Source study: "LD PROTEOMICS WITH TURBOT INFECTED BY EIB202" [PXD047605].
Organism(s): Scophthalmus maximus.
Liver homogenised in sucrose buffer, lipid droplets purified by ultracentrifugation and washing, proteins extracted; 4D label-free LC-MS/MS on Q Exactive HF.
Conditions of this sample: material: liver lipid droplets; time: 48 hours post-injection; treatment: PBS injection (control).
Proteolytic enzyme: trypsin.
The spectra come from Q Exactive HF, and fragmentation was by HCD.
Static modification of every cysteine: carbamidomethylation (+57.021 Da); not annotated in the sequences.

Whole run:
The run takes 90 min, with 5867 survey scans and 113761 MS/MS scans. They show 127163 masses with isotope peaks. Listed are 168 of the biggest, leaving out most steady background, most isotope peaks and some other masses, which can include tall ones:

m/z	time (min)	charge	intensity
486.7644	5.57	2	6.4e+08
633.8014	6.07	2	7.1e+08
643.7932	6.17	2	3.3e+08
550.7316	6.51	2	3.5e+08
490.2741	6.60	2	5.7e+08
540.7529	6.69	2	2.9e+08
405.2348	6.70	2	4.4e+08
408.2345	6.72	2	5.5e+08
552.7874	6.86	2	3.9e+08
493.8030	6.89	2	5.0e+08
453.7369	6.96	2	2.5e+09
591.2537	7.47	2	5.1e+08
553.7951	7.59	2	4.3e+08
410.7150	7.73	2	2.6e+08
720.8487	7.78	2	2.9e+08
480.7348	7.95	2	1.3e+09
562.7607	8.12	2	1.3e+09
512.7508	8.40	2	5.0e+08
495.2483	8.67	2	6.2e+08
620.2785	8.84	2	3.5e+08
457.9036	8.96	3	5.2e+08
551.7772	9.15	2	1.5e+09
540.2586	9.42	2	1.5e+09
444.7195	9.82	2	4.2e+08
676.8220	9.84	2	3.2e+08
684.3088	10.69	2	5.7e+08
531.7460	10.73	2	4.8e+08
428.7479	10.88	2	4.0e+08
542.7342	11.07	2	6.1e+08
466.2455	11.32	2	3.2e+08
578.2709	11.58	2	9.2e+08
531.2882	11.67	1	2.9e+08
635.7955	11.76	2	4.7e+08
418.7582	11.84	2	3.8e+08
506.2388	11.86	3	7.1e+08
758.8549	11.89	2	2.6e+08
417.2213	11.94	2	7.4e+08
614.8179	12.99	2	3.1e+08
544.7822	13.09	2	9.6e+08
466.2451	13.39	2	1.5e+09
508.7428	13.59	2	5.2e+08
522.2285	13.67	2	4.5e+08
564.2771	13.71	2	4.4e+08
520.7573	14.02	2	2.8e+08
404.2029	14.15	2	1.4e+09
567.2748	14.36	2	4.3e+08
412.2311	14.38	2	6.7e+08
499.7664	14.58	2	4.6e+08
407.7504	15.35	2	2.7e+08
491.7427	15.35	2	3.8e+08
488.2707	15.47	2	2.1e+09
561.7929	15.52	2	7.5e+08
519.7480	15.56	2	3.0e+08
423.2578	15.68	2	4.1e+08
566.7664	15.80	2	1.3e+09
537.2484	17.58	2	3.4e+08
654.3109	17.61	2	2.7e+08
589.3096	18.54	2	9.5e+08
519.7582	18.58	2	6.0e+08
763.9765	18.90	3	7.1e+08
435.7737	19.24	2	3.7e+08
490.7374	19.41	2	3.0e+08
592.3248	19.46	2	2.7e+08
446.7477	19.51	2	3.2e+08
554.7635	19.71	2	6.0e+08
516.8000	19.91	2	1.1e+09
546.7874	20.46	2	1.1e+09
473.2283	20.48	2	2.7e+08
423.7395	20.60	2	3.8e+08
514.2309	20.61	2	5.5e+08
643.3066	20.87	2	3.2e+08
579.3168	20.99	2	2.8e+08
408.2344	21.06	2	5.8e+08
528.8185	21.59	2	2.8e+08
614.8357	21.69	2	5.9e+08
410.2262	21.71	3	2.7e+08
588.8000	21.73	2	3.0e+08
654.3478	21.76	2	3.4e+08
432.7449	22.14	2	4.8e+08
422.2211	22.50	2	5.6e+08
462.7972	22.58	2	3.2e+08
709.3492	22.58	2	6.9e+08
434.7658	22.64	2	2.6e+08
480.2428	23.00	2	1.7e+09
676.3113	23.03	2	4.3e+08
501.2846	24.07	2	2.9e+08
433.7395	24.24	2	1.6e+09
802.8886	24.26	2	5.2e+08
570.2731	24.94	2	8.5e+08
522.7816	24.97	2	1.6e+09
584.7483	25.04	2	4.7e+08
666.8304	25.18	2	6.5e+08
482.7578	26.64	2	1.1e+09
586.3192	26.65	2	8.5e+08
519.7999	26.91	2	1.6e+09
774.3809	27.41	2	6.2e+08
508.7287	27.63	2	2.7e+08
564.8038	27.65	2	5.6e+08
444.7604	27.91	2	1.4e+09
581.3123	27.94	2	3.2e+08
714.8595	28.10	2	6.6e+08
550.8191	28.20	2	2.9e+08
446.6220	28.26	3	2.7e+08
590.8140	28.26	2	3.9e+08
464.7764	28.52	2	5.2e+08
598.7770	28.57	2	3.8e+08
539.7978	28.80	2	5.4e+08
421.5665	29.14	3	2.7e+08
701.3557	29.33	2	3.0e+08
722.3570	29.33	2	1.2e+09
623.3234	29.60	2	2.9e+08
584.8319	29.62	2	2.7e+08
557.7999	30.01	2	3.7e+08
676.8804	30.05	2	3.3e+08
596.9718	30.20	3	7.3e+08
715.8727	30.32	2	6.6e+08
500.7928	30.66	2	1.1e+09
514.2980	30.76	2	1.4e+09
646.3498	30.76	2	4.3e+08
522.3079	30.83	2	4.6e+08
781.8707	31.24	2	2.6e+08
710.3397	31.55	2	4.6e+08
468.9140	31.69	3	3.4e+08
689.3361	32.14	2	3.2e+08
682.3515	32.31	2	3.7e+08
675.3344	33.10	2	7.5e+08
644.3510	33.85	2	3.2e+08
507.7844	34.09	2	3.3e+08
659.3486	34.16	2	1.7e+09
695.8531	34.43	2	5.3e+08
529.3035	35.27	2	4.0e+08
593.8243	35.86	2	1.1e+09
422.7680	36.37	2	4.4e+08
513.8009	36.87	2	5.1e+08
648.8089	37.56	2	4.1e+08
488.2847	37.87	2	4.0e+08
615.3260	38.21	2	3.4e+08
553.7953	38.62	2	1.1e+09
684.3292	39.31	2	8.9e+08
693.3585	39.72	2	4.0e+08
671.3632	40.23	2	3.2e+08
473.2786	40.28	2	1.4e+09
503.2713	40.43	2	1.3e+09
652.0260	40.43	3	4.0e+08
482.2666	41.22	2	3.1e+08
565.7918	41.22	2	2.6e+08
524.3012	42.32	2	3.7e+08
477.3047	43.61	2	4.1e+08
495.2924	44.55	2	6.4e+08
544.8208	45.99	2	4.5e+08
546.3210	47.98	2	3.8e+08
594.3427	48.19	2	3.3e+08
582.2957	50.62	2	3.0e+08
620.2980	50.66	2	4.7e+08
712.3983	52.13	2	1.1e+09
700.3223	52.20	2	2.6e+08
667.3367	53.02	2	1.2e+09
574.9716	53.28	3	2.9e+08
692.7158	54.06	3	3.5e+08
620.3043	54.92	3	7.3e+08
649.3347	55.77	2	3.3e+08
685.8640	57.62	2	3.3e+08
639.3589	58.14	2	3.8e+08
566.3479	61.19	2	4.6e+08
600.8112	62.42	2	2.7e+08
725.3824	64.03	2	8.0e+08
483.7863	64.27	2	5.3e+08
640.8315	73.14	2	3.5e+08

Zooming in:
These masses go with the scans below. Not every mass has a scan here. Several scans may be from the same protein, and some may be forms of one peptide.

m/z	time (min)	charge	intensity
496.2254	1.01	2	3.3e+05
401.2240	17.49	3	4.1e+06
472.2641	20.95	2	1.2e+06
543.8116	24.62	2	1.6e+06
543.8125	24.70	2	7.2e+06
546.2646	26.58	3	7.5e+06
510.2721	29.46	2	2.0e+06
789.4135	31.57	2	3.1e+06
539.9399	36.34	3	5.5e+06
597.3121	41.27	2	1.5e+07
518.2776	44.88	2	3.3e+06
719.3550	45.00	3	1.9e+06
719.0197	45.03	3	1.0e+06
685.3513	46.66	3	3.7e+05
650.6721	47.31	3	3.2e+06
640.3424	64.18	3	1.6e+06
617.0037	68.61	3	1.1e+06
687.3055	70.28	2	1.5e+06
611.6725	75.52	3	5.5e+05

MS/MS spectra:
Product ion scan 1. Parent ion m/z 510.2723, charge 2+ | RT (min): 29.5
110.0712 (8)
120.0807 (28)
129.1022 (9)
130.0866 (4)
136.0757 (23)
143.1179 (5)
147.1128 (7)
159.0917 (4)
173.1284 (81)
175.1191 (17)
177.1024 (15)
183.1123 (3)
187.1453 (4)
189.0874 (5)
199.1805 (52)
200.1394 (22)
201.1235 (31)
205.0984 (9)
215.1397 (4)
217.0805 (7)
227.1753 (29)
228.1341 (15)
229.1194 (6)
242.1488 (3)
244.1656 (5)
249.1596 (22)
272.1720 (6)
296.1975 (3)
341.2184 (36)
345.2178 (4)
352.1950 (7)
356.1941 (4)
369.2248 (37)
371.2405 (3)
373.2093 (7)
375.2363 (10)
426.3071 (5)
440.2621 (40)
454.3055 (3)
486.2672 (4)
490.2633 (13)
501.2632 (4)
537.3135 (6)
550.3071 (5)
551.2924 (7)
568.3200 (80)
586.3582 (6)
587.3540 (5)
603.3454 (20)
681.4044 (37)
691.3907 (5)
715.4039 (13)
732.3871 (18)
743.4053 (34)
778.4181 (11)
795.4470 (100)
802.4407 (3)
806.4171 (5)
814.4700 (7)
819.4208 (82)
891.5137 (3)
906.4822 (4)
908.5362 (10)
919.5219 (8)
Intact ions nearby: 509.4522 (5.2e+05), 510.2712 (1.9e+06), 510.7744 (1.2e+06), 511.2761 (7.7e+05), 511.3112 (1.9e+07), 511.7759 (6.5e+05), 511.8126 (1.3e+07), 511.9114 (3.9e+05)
Ranked matches:
#1 SLSELDSLR - 99%
Protein: Oxysterol-binding protein (LOC118317590, A0A8D3ACJ3)
Ion assignments: 175.12: y1, 375.24: y3, 490.26: y4, 603.35: y5, 732.39: y6, 819.42: y7, 201.12: b2, 183.11: b2-H2O, 173.13: a2, 501.26: p-H2O++

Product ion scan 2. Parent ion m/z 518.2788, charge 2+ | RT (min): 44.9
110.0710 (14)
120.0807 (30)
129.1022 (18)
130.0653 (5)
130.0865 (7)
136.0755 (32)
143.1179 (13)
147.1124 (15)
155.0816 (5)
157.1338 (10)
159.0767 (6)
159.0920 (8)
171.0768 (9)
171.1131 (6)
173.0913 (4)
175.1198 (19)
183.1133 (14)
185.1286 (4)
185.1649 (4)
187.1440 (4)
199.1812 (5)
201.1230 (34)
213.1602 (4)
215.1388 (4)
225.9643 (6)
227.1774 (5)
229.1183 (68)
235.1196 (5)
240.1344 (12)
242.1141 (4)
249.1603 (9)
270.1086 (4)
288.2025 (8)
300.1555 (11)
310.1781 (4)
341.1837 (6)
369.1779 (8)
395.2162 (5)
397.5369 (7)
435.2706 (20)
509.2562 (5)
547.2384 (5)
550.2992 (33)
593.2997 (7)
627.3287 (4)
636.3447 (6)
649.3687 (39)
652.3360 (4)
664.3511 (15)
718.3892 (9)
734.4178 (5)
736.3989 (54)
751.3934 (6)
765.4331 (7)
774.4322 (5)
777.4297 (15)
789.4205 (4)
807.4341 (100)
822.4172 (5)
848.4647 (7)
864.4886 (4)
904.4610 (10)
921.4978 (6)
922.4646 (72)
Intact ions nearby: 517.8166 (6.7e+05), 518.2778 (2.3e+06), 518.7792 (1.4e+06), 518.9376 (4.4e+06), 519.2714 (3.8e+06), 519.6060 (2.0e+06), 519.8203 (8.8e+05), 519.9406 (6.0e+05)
Ranked matches:
#1 LDASVDFLR - 99%
Protein: deoxyguanosine kinase (SMAX5B_016564, A0A2U9BV73)
Ion assignments: 175.12: y1, 288.20: y2, 435.27: y3, 550.30: y4, 649.37: y5, 736.40: y6, 807.43: y7, 922.46: y8, 229.12: b2, 300.16: b3, 718.39: y6-H2O, 789.42: y7-H2O, 395.22: y7-H2O++, 904.46: y8-H2O, 369.18: b4-H2O, 201.12: a2, 159.08: internal-AS, 120.08: Imm-F

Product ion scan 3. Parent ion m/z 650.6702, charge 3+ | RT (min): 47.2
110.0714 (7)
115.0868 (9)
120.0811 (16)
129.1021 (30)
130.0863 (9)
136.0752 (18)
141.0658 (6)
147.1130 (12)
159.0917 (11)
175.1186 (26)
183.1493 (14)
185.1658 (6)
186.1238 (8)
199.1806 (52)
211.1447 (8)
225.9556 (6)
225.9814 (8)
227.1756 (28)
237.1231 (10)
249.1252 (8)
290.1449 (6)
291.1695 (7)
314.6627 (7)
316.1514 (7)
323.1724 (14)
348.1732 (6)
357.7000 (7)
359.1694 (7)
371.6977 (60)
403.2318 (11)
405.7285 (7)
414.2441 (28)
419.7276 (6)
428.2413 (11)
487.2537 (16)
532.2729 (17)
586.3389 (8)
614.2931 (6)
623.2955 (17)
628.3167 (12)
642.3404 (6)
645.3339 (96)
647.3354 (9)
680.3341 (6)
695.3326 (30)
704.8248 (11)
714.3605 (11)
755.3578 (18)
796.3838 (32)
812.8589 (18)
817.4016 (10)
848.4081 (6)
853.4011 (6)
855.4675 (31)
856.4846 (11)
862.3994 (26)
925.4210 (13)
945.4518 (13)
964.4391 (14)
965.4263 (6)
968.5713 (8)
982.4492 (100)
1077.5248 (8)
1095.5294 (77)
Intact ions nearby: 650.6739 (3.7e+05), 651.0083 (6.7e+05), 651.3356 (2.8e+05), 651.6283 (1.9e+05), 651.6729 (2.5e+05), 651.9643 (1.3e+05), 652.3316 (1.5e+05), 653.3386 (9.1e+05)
Ranked matches:
#1 TGKPFNPLLGETYELDR - 99%
Protein: Oxysterol-binding protein (LOC118317590, A0A8D3ACJ3)
Ion assignments: 175.12: y1, 290.14: y2, 403.23: y3, 532.27: y4, 695.33: y5, 348.17: y5++, 796.38: y6, 925.42: y7, 982.45: y8, 1095.53: y9, 645.33: b6, 323.17: b6++, 371.70: b7++, 855.47: b8, 428.24: b8++, 968.57: b9, 964.44: y8-H2O, 965.43: y8-NH3, 1077.52: y9-H2O, 141.07: b2-H2O, 628.32: b6-NH3, 314.66: b6-NH3++, 419.73: b8-NH3++, 183.15: internal-PL-CO, 186.12: internal-GK, 199.18: internal-LL-CO, 211.14: internal-PL, 227.18: internal-LL, 359.17: internal-PFN, 120.08: Imm-F, 136.08: Imm-Y

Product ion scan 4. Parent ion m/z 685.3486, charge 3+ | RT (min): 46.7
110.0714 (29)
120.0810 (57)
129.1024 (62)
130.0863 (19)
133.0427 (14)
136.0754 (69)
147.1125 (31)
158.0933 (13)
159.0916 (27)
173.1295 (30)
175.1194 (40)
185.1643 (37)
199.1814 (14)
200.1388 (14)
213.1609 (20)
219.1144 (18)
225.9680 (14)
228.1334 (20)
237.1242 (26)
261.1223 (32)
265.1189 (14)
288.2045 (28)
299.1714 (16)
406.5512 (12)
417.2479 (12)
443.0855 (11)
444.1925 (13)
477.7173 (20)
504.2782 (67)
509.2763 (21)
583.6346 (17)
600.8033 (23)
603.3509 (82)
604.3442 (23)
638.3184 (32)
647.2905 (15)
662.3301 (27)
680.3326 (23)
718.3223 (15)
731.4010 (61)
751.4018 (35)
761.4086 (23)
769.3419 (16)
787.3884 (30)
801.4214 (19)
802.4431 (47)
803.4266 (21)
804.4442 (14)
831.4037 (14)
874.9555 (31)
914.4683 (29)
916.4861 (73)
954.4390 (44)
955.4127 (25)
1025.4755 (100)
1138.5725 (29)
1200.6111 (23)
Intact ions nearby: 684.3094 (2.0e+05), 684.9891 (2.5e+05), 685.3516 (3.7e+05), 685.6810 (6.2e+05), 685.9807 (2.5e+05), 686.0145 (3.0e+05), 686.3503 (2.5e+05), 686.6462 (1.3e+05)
Ranked matches:
#1 LVTHSDWDALNAQVSELR - 99%
Protein: Rab GTPase-binding effector protein 2 (rabep2, A0A8D3ABR5)
Ion assignments: 175.12: y1, 288.20: y2, 417.25: y3, 504.28: y4, 603.35: y5, 731.40: y6, 802.44: y7, 916.49: y8, 213.16: b2, 954.44: b8, 477.72: b8++, 1025.48: b9, 1138.57: b10, 662.33: b12++, 158.09: y1-NH3, 185.16: a2, 200.14: internal-LN-CO, 228.13: internal-LN, 299.17: internal-ALN, 110.07: Imm-H, 159.09: Imm-W

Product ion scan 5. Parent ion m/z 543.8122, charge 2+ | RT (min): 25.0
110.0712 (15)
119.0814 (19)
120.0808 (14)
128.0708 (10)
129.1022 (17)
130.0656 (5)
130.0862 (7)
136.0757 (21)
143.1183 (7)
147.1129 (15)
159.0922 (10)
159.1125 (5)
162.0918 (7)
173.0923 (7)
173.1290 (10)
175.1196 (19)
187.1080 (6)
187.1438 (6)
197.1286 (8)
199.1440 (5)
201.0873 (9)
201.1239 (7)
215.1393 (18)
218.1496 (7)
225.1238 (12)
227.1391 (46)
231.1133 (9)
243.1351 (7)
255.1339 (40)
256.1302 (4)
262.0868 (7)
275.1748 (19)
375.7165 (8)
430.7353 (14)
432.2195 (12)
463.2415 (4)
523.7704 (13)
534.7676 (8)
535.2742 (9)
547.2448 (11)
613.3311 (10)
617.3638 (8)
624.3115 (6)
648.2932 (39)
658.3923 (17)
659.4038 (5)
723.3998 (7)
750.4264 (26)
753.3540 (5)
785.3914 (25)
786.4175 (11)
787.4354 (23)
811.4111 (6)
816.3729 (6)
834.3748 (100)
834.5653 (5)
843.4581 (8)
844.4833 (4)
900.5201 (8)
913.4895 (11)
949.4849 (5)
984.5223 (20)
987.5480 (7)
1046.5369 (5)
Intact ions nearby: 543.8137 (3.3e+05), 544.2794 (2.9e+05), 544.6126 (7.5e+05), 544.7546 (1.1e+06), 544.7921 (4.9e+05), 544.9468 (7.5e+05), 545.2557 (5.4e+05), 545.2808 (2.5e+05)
Ranked matches:
#1 VSIEGNIAVGK - 90%
Protein: deoxyguanosine kinase (SMAX5B_016564, A0A2U9BV73)
Ion assignments: 147.11: y1, 658.39: y7, 787.44: y8, 900.52: y9, 987.55: y10, 187.11: b2, 129.10: y1-H2O, 130.09: y1-NH3, 159.11: a2

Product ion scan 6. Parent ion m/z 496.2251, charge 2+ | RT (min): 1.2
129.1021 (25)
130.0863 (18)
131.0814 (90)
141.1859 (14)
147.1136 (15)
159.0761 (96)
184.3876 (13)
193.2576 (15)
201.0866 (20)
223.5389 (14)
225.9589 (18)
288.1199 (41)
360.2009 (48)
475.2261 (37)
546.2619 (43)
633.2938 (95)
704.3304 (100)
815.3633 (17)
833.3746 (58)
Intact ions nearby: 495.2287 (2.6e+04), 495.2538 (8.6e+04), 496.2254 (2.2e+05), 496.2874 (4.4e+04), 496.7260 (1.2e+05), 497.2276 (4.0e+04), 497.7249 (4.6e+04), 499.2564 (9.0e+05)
Ranked matches:
#1 SAEASADGGAR - 99%
Protein: deoxyguanosine kinase (SMAX5B_016564, A0A2U9BV73)
Ion assignments: 360.20: y4, 475.23: y5, 546.26: y6, 633.29: y7, 704.33: y8, 833.37: y9, 159.08: b2, 288.12: b3, 815.36: y9-H2O, 131.08: a2, 201.09: internal-AE

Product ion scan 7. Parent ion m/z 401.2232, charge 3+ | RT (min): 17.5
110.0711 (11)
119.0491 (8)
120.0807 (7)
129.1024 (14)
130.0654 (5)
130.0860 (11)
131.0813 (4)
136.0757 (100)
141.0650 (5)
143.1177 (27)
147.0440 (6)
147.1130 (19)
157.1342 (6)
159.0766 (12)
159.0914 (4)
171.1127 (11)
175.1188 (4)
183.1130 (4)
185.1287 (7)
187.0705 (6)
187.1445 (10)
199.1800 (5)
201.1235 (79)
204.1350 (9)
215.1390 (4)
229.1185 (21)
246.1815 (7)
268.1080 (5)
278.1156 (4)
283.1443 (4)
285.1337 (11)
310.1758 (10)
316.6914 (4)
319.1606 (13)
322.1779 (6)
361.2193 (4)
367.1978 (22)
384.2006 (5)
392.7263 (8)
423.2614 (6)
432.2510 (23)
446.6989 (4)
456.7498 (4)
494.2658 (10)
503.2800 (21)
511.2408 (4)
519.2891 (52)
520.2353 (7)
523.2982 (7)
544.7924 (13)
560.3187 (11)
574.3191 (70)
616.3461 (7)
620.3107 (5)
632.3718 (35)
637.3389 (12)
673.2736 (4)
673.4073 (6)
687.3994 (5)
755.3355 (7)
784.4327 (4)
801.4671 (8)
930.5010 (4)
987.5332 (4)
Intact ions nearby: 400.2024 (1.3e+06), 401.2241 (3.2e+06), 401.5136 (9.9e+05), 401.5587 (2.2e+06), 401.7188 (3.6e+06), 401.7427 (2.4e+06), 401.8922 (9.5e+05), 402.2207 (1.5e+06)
Ranked matches:
#1 ITGEQIHLYK - 99%
Protein: Oxysterol-binding protein (LOC118317590, A0A8D3ACJ3)
Ion assignments: 147.11: y1, 310.18: y2, 423.26: y3, 560.32: y4, 673.41: y5, 801.47: y6, 930.50: y7, 987.53: y8, 494.27: y8++, 544.79: y9++, 215.14: b2, 129.10: y1-H2O, 130.09: y1-NH3, 784.43: y6-NH3, 392.73: y6-NH3++, 456.75: y7-H2O++, 187.14: a2, 110.07: Imm-H, 136.08: Imm-Y

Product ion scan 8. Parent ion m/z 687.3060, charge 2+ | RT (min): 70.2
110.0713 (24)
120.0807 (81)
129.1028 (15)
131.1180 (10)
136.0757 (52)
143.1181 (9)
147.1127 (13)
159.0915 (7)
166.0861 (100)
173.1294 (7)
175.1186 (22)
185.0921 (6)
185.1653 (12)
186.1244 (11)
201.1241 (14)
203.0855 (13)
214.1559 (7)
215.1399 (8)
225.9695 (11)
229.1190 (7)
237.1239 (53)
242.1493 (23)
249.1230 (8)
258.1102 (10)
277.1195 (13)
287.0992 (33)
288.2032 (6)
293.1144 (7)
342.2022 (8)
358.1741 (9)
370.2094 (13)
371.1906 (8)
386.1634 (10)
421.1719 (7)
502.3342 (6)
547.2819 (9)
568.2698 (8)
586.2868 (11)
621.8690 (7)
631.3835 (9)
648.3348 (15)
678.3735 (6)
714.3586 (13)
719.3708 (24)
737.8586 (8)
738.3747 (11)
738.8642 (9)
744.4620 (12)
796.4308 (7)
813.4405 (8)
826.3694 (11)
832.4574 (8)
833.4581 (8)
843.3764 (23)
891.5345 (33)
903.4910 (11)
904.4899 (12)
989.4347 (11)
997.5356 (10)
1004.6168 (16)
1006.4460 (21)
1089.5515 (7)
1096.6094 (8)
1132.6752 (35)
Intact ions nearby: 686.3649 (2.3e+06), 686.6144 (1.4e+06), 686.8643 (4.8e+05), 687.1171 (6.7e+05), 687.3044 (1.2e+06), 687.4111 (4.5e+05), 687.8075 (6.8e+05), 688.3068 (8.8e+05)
Ranked matches: none found

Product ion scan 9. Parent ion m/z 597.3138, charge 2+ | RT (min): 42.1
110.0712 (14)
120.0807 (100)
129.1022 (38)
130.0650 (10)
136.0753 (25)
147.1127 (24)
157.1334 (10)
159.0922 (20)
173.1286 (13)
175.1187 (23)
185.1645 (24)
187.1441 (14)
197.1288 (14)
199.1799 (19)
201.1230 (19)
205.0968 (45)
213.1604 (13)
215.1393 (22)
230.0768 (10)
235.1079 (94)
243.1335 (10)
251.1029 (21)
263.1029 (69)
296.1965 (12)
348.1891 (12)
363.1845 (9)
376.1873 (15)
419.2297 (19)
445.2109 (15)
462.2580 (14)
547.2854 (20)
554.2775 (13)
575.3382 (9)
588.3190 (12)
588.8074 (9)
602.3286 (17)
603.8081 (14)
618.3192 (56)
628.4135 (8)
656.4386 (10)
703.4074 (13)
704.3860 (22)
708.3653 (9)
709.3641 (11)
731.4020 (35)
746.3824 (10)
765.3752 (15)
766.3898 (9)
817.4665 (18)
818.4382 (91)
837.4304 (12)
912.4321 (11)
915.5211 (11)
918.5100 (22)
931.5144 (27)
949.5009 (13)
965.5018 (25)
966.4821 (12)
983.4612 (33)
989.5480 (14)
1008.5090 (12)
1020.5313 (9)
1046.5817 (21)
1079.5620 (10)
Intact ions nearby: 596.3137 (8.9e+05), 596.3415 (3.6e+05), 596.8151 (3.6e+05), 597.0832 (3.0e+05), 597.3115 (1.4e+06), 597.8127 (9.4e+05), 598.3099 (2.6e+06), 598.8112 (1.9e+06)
Ranked matches:
#1 DFLSLAQANSK - 99%
Protein: Oxysterol-binding protein (LOC118317590, A0A8D3ACJ3)
Ion assignments: 147.11: y1, 348.19: y3, 419.23: y4, 547.29: y5, 618.32: y6, 731.40: y7, 818.44: y8, 931.51: y9, 263.10: b2, 376.19: b3, 129.10: y1-H2O, 445.21: b4-H2O, 235.11: a2, 588.81: p-NH3++, 173.13: internal-LS-CO, 201.12: internal-LS, 120.08: Imm-F

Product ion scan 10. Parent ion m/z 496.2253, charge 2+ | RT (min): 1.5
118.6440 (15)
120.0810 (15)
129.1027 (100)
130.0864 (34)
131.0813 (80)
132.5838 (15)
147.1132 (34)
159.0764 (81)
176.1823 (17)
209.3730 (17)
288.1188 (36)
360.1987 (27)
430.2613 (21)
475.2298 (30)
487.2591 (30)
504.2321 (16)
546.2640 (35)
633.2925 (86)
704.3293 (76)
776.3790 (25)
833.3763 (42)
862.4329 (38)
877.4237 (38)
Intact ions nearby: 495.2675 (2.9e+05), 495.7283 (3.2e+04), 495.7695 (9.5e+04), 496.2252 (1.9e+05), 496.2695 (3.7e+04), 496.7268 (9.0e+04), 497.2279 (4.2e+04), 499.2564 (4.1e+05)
Same precursor as scan 6 and at about the same time. The peaks in common include scan 6's b2, b3, y4, y5, y6, y7, y8 and y9.
Ranked matches:
#1 SAEASADGGAR - 99%
Protein: deoxyguanosine kinase (SMAX5B_016564, A0A2U9BV73)
Ion assignments: 360.20: y4, 475.23: y5, 546.26: y6, 633.29: y7, 704.33: y8, 833.38: y9, 159.08: b2, 288.12: b3, 131.08: a2

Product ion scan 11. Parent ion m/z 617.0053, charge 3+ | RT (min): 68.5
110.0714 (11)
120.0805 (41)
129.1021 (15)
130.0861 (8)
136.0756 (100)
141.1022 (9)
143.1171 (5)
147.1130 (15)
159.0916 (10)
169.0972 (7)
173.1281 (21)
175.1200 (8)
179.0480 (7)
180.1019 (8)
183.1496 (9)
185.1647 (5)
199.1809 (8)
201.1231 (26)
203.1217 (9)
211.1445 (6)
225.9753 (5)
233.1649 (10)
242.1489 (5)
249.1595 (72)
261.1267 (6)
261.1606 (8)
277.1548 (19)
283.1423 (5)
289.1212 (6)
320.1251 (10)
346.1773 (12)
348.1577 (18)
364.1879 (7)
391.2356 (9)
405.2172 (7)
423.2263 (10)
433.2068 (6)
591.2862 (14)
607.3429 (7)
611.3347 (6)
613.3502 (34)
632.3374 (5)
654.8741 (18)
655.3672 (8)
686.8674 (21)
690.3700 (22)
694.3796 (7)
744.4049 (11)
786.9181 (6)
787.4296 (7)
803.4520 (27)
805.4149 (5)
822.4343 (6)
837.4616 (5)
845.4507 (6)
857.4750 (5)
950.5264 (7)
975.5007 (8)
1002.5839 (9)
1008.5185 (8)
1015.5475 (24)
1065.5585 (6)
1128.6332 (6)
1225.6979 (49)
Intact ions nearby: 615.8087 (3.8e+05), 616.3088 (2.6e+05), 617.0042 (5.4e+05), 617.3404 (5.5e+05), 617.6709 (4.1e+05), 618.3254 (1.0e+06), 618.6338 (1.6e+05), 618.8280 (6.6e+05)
Ranked matches:
#1 YLSIM[+15.9949]PLGTIHAIFEK - 99%
Protein: Oxysterol-binding protein (LOC118317590, A0A8D3ACJ3)
Ion assignments: 147.11: y1, 423.23: y3, 607.34: y5, 744.40: y6, 857.48: y7, 1015.55: y9, 1128.63: y10, 1225.70: y11, 613.35: y11++, 686.87: y12++, 786.92: y14++, 277.15: b2, 364.19: b3, 787.43: b14++, 129.10: y1-H2O, 130.09: y1-NH3, 405.22: y3-H2O, 346.18: b3-H2O, 249.16: a2, 611.33: p-NH3+++, 173.13: internal-LS-CO, 183.15: internal-PL-CO, 201.12: internal-LS, 211.14: internal-PL, 233.16: internal-IF-CO, 261.13: internal-IM[+15.9949], 261.16: internal-IF, 348.16: internal-SIM[+15.9949], 110.07: Imm-H, 120.08: Imm-F, 136.08: Imm-Y

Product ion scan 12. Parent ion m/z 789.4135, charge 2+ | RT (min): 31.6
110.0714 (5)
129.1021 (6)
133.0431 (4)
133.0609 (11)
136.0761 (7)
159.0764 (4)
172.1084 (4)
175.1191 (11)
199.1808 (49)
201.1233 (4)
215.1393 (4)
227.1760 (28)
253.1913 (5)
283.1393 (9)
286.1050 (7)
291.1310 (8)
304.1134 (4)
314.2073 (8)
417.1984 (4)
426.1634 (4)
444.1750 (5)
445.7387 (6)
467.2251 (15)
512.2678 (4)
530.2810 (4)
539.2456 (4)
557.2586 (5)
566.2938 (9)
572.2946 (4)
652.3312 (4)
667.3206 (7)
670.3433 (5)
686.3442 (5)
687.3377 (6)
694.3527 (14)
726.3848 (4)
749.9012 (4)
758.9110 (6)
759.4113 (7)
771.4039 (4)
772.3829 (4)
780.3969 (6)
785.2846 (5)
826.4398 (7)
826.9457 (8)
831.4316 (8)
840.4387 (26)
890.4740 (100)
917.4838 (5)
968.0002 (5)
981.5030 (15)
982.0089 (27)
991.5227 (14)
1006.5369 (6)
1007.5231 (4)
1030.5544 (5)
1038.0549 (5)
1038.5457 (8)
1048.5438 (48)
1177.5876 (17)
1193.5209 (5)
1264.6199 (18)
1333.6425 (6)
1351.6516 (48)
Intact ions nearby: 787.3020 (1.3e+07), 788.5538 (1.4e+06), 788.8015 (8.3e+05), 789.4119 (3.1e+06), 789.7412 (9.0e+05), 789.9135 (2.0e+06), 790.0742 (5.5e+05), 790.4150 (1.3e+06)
Ranked matches:
#1 LLSSEGTPVQVYER - 99%
Protein: deoxyguanosine kinase (SMAX5B_016564, A0A2U9BV73)
Ion assignments: 175.12: y1, 467.23: y3, 566.29: y4, 694.35: y5, 890.47: y7, 445.74: y7++, 991.52: y8, 1048.54: y9, 1177.59: y10, 1264.62: y11, 1351.65: y12, 227.18: b2, 314.21: b3, 530.28: b5, 1333.64: y12-H2O, 667.32: y12-H2O++, 512.27: b5-H2O, 670.34: b7-H2O, 199.18: a2, 159.08: internal-GT, 201.12: internal-LS, 286.11: internal-SSE-H2O, 304.11: internal-SSE, 417.20: internal-LSSE, 136.08: Imm-Y

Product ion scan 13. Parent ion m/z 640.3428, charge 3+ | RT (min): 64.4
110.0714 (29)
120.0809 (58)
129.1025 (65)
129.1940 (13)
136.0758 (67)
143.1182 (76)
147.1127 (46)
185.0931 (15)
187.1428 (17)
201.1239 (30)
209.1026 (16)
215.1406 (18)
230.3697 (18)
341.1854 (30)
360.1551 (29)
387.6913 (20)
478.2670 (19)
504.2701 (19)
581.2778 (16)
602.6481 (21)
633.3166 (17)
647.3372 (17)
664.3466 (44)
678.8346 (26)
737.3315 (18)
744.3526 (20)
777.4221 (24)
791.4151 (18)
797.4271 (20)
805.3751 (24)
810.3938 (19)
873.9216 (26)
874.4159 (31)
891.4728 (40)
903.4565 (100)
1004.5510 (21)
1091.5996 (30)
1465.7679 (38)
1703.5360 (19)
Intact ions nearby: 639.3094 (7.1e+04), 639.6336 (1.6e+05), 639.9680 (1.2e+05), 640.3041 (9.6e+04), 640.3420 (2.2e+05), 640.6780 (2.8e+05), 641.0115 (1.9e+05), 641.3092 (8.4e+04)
Ranked matches:
#1 IPDKPNYSLNLWSIMK - 99%
Protein: Oxysterol-binding protein (LOC118317590, A0A8D3ACJ3)
Ion assignments: 147.11: y1, 478.27: y4, 664.35: y5, 777.42: y6, 891.47: y7, 1004.55: y8, 1091.60: y9, 1465.77: y12, 797.43: y13++, 903.46: y15++, 602.65: y15+++, 129.10: y1-H2O, 136.08: Imm-Y

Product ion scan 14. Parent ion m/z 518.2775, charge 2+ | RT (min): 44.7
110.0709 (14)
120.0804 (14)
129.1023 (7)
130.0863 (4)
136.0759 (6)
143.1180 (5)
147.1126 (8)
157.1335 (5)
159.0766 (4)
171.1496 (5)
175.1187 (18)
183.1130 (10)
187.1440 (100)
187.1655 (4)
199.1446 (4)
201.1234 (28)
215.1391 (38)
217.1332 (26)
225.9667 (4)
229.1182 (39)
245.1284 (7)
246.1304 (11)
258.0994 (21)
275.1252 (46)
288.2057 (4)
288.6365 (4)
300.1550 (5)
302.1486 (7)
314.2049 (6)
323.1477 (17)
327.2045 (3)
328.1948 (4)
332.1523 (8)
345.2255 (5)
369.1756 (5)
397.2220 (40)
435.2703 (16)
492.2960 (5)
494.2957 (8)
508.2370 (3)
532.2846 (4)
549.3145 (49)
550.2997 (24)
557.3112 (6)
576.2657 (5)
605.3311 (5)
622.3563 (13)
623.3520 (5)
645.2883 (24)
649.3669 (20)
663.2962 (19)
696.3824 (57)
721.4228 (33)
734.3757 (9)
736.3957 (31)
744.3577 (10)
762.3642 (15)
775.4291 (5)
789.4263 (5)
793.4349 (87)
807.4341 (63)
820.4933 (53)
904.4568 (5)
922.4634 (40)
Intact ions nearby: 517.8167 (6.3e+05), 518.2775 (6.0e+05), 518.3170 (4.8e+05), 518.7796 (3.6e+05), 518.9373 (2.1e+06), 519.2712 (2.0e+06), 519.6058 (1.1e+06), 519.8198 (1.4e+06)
The same precursor as scan 2 and at about the same time. Shared peaks include that scan's y1, y2, y3, y4, y5, y6, y7 and y8.
Ranked matches:
#1 LDASVDFLR - 99%
Protein: deoxyguanosine kinase (SMAX5B_016564, A0A2U9BV73)
Ion assignments: 175.12: y1, 288.21: y2, 435.27: y3, 550.30: y4, 649.37: y5, 736.40: y6, 807.43: y7, 922.46: y8, 229.12: b2, 300.16: b3, 532.28: y4-H2O, 789.43: y7-H2O, 904.46: y8-H2O, 369.18: b4-H2O, 201.12: a2, 120.08: Imm-F
Probable co-eluting peptide: HHPFGSVPFGFGIR, 3+, precursor 518.94. Ions: 275.13: b2, 345.23: y3, 492.30: y4, 549.31: y5, 576.27: b5, 663.30: b6, 696.38: y6, 762.36: b7, 793.43: y7

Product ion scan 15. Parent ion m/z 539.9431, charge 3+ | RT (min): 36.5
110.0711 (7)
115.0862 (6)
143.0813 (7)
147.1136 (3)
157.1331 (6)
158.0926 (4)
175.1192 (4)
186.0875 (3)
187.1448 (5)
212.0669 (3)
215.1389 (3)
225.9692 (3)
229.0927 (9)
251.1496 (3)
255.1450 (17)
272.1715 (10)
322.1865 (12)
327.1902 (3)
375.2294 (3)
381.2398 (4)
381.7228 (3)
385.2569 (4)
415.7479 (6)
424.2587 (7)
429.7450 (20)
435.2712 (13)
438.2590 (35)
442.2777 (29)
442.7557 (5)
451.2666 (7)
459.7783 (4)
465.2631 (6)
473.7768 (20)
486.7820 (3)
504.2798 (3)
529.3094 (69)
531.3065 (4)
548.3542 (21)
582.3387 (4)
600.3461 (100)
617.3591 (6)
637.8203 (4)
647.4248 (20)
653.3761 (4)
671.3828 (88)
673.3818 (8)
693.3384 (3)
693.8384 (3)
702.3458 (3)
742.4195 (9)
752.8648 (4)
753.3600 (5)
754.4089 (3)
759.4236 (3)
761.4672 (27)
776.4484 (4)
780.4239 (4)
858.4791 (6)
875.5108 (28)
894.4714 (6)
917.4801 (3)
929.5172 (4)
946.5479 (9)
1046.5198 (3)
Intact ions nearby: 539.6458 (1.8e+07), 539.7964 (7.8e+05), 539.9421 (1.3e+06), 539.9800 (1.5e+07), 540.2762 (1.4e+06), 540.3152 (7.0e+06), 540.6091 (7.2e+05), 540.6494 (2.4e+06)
Ranked matches:
#1 LTEDLEYHELLDK - 90%
Protein: Oxysterol-binding protein (LOC118317590, A0A8D3ACJ3)
Ion assignments: 147.11: y1, 375.23: y3, 617.36: y5, 754.41: y6, 917.48: y7, 1046.52: y8, 637.82: y10++, 702.35: y11++, 752.86: y12++, 215.14: b2, 693.34: y11-H2O++, 693.84: y11-NH3++, 187.14: a2, 110.07: Imm-H, 753.36: y12++ isotope
Probable co-eluting peptide: ALHILVNNAAASGLPR, 3+, precursor 539.65. Ions: 175.12: y1, 272.17: y2, 322.19: b3, 385.26: y3, 435.27: b4, 442.28: y4, 529.31: y5, 600.35: y6, 647.42: b6, 671.38: y7, 742.42: y8, 761.47: b7, 875.51: b8, 946.55: b9

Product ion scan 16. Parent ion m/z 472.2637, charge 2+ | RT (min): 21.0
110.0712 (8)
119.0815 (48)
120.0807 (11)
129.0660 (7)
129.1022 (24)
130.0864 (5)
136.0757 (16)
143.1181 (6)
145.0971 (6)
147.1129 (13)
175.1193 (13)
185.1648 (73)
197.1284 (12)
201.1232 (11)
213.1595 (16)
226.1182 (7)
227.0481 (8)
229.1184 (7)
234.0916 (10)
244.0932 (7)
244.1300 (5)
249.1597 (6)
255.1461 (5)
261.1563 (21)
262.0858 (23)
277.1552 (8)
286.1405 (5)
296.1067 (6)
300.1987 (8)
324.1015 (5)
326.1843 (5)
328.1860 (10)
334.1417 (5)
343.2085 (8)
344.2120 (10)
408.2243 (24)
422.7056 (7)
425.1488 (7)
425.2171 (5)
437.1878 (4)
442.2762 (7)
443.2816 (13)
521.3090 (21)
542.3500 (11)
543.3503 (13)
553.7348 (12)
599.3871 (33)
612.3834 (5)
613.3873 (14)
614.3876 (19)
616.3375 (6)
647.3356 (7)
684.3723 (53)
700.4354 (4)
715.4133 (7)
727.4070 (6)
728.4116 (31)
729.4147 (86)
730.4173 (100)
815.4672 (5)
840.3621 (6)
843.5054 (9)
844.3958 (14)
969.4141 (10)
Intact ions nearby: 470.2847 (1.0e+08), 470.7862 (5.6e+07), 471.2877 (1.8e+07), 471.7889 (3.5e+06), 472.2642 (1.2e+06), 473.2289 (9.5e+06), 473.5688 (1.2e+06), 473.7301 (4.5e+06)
Ranked matches:
#1 AGDTPLTLR - 90%
Protein: deoxyguanosine kinase (SMAX5B_016564, A0A2U9BV73)
Ion assignments: 175.12: y1, 599.39: y5, 300.20: y5++, 700.44: y6, 815.47: y7, 129.07: b2, 244.09: b3
Probable co-eluting peptide: TCYLFNK, 2+, precursor 473.23. Ions: 147.11: y1, 261.16: y2, 262.09: b2, 408.22: y3, 425.15: b3, 521.31: y4, 684.37: y5

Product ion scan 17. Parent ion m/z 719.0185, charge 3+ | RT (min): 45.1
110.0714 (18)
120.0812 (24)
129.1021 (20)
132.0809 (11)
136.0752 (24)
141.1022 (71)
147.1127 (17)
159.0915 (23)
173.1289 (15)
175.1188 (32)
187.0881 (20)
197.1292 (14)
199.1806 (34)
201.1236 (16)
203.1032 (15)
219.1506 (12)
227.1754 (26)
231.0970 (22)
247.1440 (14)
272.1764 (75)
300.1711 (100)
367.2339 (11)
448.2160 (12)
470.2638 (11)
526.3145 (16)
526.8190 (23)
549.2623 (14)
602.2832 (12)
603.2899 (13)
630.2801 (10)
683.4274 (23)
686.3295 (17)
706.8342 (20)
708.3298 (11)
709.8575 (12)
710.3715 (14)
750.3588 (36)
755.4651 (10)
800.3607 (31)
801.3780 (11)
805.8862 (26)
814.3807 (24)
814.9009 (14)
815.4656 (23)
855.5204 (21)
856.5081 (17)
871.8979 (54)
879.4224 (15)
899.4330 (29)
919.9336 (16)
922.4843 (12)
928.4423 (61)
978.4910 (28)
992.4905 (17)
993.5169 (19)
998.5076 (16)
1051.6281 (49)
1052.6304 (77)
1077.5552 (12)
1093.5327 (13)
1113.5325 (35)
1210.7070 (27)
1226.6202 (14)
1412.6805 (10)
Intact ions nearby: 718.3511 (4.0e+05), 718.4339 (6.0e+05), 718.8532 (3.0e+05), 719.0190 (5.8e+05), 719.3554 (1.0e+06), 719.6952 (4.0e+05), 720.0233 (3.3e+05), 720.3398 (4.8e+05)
Ranked matches:
#1 LWIDQSGEIDVVNHTTGDR - 99%
Protein: Oxysterol-binding protein (LOC118317590, A0A8D3ACJ3)
Ion assignments: 175.12: y1, 448.22: y4, 549.26: y5, 686.33: y6, 800.36: y7, 899.43: y8, 998.51: y9, 1113.53: y10, 1226.62: y11, 1412.68: y13, 706.83: y13++, 750.36: y14++, 814.38: y15++, 871.90: y16++, 928.44: y17++, 300.17: b2, 805.89: y15-NH3++, 919.93: y17-NH3++, 272.18: a2, 203.10: internal-TT, 110.07: Imm-H, 159.09: Imm-W

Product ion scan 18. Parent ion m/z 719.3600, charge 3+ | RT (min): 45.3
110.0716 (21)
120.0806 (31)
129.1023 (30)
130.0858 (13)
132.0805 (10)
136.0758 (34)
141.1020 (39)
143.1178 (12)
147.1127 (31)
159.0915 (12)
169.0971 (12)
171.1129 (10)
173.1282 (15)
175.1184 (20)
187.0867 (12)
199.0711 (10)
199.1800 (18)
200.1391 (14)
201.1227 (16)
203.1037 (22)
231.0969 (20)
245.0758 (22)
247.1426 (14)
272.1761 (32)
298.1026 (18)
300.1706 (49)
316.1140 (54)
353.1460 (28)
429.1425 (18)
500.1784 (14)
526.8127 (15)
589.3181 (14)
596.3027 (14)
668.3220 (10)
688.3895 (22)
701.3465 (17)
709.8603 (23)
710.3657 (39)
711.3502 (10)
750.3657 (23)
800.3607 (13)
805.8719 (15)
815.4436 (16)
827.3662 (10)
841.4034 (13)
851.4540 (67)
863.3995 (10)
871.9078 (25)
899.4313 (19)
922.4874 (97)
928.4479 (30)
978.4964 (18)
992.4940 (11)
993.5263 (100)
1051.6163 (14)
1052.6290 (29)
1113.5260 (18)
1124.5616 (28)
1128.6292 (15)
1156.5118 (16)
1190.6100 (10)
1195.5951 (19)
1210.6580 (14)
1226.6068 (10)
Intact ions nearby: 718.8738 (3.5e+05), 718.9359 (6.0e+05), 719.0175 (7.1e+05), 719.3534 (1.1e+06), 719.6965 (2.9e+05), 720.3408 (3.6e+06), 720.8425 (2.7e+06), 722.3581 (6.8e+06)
Ranked matches:
#1 LWIDQSGEIDVVNHTTGDR picked at isotope +1 - 85%
#2 something unlisted - 15%
Protein: Oxysterol-binding protein (LOC118317590, A0A8D3ACJ3)
Ion assignments: 175.12: y1, 800.36: y7, 899.43: y8, 1113.53: y10, 1226.61: y11, 750.37: y14++, 871.91: y16++, 928.45: y17++, 300.17: b2, 668.32: y6-H2O, 805.87: y15-NH3++, 863.40: y16-NH3++, 272.18: a2, 110.07: Imm-H, 159.09: Imm-W

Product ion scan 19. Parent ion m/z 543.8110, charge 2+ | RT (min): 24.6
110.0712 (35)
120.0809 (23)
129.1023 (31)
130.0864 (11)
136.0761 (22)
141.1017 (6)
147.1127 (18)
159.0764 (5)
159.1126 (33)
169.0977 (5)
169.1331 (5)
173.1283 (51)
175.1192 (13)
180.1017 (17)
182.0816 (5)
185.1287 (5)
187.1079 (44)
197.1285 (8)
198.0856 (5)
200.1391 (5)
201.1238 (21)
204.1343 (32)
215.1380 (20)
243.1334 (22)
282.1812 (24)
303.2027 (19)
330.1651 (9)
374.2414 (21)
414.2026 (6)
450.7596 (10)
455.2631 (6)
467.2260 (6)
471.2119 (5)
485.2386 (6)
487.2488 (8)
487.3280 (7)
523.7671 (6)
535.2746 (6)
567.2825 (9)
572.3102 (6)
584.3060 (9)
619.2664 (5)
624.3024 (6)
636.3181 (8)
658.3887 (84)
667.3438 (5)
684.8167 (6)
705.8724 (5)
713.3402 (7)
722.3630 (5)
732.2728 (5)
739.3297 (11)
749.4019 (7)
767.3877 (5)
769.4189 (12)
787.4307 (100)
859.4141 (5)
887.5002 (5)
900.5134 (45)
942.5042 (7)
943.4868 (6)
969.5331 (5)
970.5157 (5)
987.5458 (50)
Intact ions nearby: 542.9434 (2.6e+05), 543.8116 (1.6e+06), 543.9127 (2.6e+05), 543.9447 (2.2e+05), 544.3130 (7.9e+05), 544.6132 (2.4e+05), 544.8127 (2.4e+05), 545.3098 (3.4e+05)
The same precursor as scan 5 and at about the same time. Recurring here: scan 5's b2, y1, y7, y8, y9 and y10.
Ranked matches:
#1 VSIEGNIAVGK - 99%
Protein: deoxyguanosine kinase (SMAX5B_016564, A0A2U9BV73)
Ion assignments: 147.11: y1, 204.13: y2, 303.20: y3, 374.24: y4, 487.33: y5, 658.39: y7, 787.43: y8, 900.51: y9, 450.76: y9++, 987.55: y10, 187.11: b2, 129.10: y1-H2O, 130.09: y1-NH3, 769.42: y8-H2O, 969.53: y10-H2O, 970.52: y10-NH3, 169.10: b2-H2O, 282.18: b3-H2O, 767.39: b8-NH3, 159.11: a2, 173.13: internal-SI-CO, 185.13: internal-IA, 201.12: internal-SI, 215.14: internal-IE-CO, 243.13: internal-IE, 330.17: internal-SIE

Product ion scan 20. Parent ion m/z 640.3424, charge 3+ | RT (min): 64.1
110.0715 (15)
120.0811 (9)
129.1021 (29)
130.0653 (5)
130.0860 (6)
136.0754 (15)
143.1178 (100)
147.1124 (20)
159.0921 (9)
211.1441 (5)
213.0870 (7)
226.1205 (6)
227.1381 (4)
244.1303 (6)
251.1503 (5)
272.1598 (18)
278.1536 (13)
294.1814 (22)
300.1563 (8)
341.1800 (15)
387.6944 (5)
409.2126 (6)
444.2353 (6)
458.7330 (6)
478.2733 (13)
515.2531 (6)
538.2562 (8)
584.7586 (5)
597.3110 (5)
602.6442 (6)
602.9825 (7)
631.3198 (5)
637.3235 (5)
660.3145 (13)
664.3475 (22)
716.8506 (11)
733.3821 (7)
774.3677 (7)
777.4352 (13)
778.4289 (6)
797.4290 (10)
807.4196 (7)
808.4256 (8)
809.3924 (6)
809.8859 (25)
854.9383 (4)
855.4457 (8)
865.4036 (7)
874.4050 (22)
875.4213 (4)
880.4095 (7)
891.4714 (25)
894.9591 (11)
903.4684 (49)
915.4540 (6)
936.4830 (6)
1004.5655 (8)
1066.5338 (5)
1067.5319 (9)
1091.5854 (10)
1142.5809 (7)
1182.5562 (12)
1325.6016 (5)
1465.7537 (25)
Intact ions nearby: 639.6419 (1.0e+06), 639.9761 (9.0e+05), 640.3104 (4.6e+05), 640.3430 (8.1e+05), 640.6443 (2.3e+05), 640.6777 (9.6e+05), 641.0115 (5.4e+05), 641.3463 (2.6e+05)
The same precursor as scan 13 and at about the same time. The peaks in common include that scan's y6, y7, y8, y9, y12, y13++, y15++ and y15+++.
Ranked matches:
#1 IPDKPNYSLNLWSIMK - 99%
Protein: Oxysterol-binding protein (LOC118317590, A0A8D3ACJ3)
Ion assignments: 147.11: y1, 278.15: y2, 478.27: y4, 664.35: y5, 777.44: y6, 891.47: y7, 1004.57: y8, 1091.59: y9, 1465.75: y12, 733.38: y12++, 797.43: y13++, 854.94: y14++, 903.47: y15++, 602.64: y15+++, 211.14: b2, 915.45: b8, 1142.58: b10, 129.10: y1-H2O, 130.09: y1-NH3, 894.96: y15-NH3++, 341.18: internal-PDK, 136.08: Imm-Y, 159.09: Imm-W, 602.98: y15+++ isotope, 855.45: y14++ isotope

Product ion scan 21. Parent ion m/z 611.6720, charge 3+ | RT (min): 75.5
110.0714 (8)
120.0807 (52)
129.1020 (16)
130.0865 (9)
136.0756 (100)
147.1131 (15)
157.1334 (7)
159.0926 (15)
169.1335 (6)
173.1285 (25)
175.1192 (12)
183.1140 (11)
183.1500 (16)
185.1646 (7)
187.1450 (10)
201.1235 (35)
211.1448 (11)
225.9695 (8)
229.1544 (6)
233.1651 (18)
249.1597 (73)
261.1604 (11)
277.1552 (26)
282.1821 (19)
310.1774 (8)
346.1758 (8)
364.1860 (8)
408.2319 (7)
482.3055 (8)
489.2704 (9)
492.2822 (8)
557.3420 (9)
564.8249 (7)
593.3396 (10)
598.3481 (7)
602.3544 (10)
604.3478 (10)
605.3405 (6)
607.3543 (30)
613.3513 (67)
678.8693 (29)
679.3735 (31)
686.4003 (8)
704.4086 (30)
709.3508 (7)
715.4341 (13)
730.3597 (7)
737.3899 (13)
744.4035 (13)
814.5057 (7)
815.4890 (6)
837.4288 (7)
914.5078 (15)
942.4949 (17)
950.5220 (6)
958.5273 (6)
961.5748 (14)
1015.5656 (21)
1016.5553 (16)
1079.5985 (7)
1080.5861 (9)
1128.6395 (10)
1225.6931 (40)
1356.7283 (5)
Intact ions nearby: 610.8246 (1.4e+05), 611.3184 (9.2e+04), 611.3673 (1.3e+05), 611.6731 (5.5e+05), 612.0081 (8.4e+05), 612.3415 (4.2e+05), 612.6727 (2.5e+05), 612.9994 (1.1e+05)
Against scan 11, the neutral mass is about 16.00 Da lighter. Shared peaks include that scan's b2, b3, y1, y6, y9, y10, y11 and y11++. Shifted by that mass, divided by the ion's charge: scan 11's y12++ to 678.87.
Ranked matches:
#1 YLSIMPLGTIHAIFEK - 99%
Protein: Oxysterol-binding protein (LOC118317590, A0A8D3ACJ3)
Ion assignments: 147.11: y1, 744.40: y6, 958.53: y8, 1015.57: y9, 1128.64: y10, 564.82: y10++, 1225.69: y11, 613.35: y11++, 1356.73: y12, 678.87: y12++, 277.16: b2, 364.19: b3, 129.10: y1-H2O, 130.09: y1-NH3, 604.35: y11-H2O++, 346.18: b3-H2O, 249.16: a2, 173.13: internal-LS-CO, 183.11: internal-LS-H2O, 183.15: internal-PL-CO, 201.12: internal-LS, 211.14: internal-PL, 233.17: internal-IF-CO, 261.16: internal-IF, 110.07: Imm-H, 120.08: Imm-F, 136.08: Imm-Y, 679.37: y12++ isotope

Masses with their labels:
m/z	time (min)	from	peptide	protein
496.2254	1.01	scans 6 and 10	SAEASADGGAR	deoxyguanosine kinase (A0A2U9BV73)
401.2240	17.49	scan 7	ITGEQIHLYK	Oxysterol-binding protein (A0A8D3ACJ3)
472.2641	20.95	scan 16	AGDTPLTLR	deoxyguanosine kinase (A0A2U9BV73)
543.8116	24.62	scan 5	VSIEGNIAVGK	deoxyguanosine kinase (A0A2U9BV73)
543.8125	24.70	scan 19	VSIEGNIAVGK	deoxyguanosine kinase (A0A2U9BV73)
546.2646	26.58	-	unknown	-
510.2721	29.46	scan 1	SLSELDSLR	Oxysterol-binding protein (A0A8D3ACJ3)
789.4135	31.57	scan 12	LLSSEGTPVQVYER	deoxyguanosine kinase (A0A2U9BV73)
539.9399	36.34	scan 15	LTEDLEYHELLDK	Oxysterol-binding protein (A0A8D3ACJ3)
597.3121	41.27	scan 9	DFLSLAQANSK	Oxysterol-binding protein (A0A8D3ACJ3)
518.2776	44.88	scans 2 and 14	LDASVDFLR	deoxyguanosine kinase (A0A2U9BV73)
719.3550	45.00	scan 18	LWIDQSGEIDVVNHTTGDR picked at isotope +1	Oxysterol-binding protein (A0A8D3ACJ3)
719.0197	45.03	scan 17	LWIDQSGEIDVVNHTTGDR	Oxysterol-binding protein (A0A8D3ACJ3)
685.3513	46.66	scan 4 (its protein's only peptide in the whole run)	LVTHSDWDALNAQVSELR	rabep2 (rests on one peptide)
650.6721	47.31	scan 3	TGKPFNPLLGETYELDR	Oxysterol-binding protein (A0A8D3ACJ3)
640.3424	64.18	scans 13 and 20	IPDKPNYSLNLWSIMK	Oxysterol-binding protein (A0A8D3ACJ3)
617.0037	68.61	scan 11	YLSIM[+15.9949]PLGTIHAIFEK	Oxysterol-binding protein (A0A8D3ACJ3)
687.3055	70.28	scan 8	unknown	-
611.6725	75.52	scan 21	YLSIMPLGTIHAIFEK	Oxysterol-binding protein (A0A8D3ACJ3)

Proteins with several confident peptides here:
- Scans 1, 3, 7, 9, 11, 13, 15, 17, 18, 20 and 21: 8 peptides of Oxysterol-binding protein (LOC118317590, A0A8D3ACJ3). These scans cover residues 203-211, 243-253, 360-375, 401-413, 442-458, 504-519, 541-559 and 737-746 of its 765 residues.
- Scans 2, 5, 6, 10, 12, 14, 16 and 19: 5 peptides of deoxyguanosine kinase (SMAX5B_016564, A0A2U9BV73). These scans cover residues 46-54, 77-87, 91-101, 182-195 and 303-311 of its 715 residues.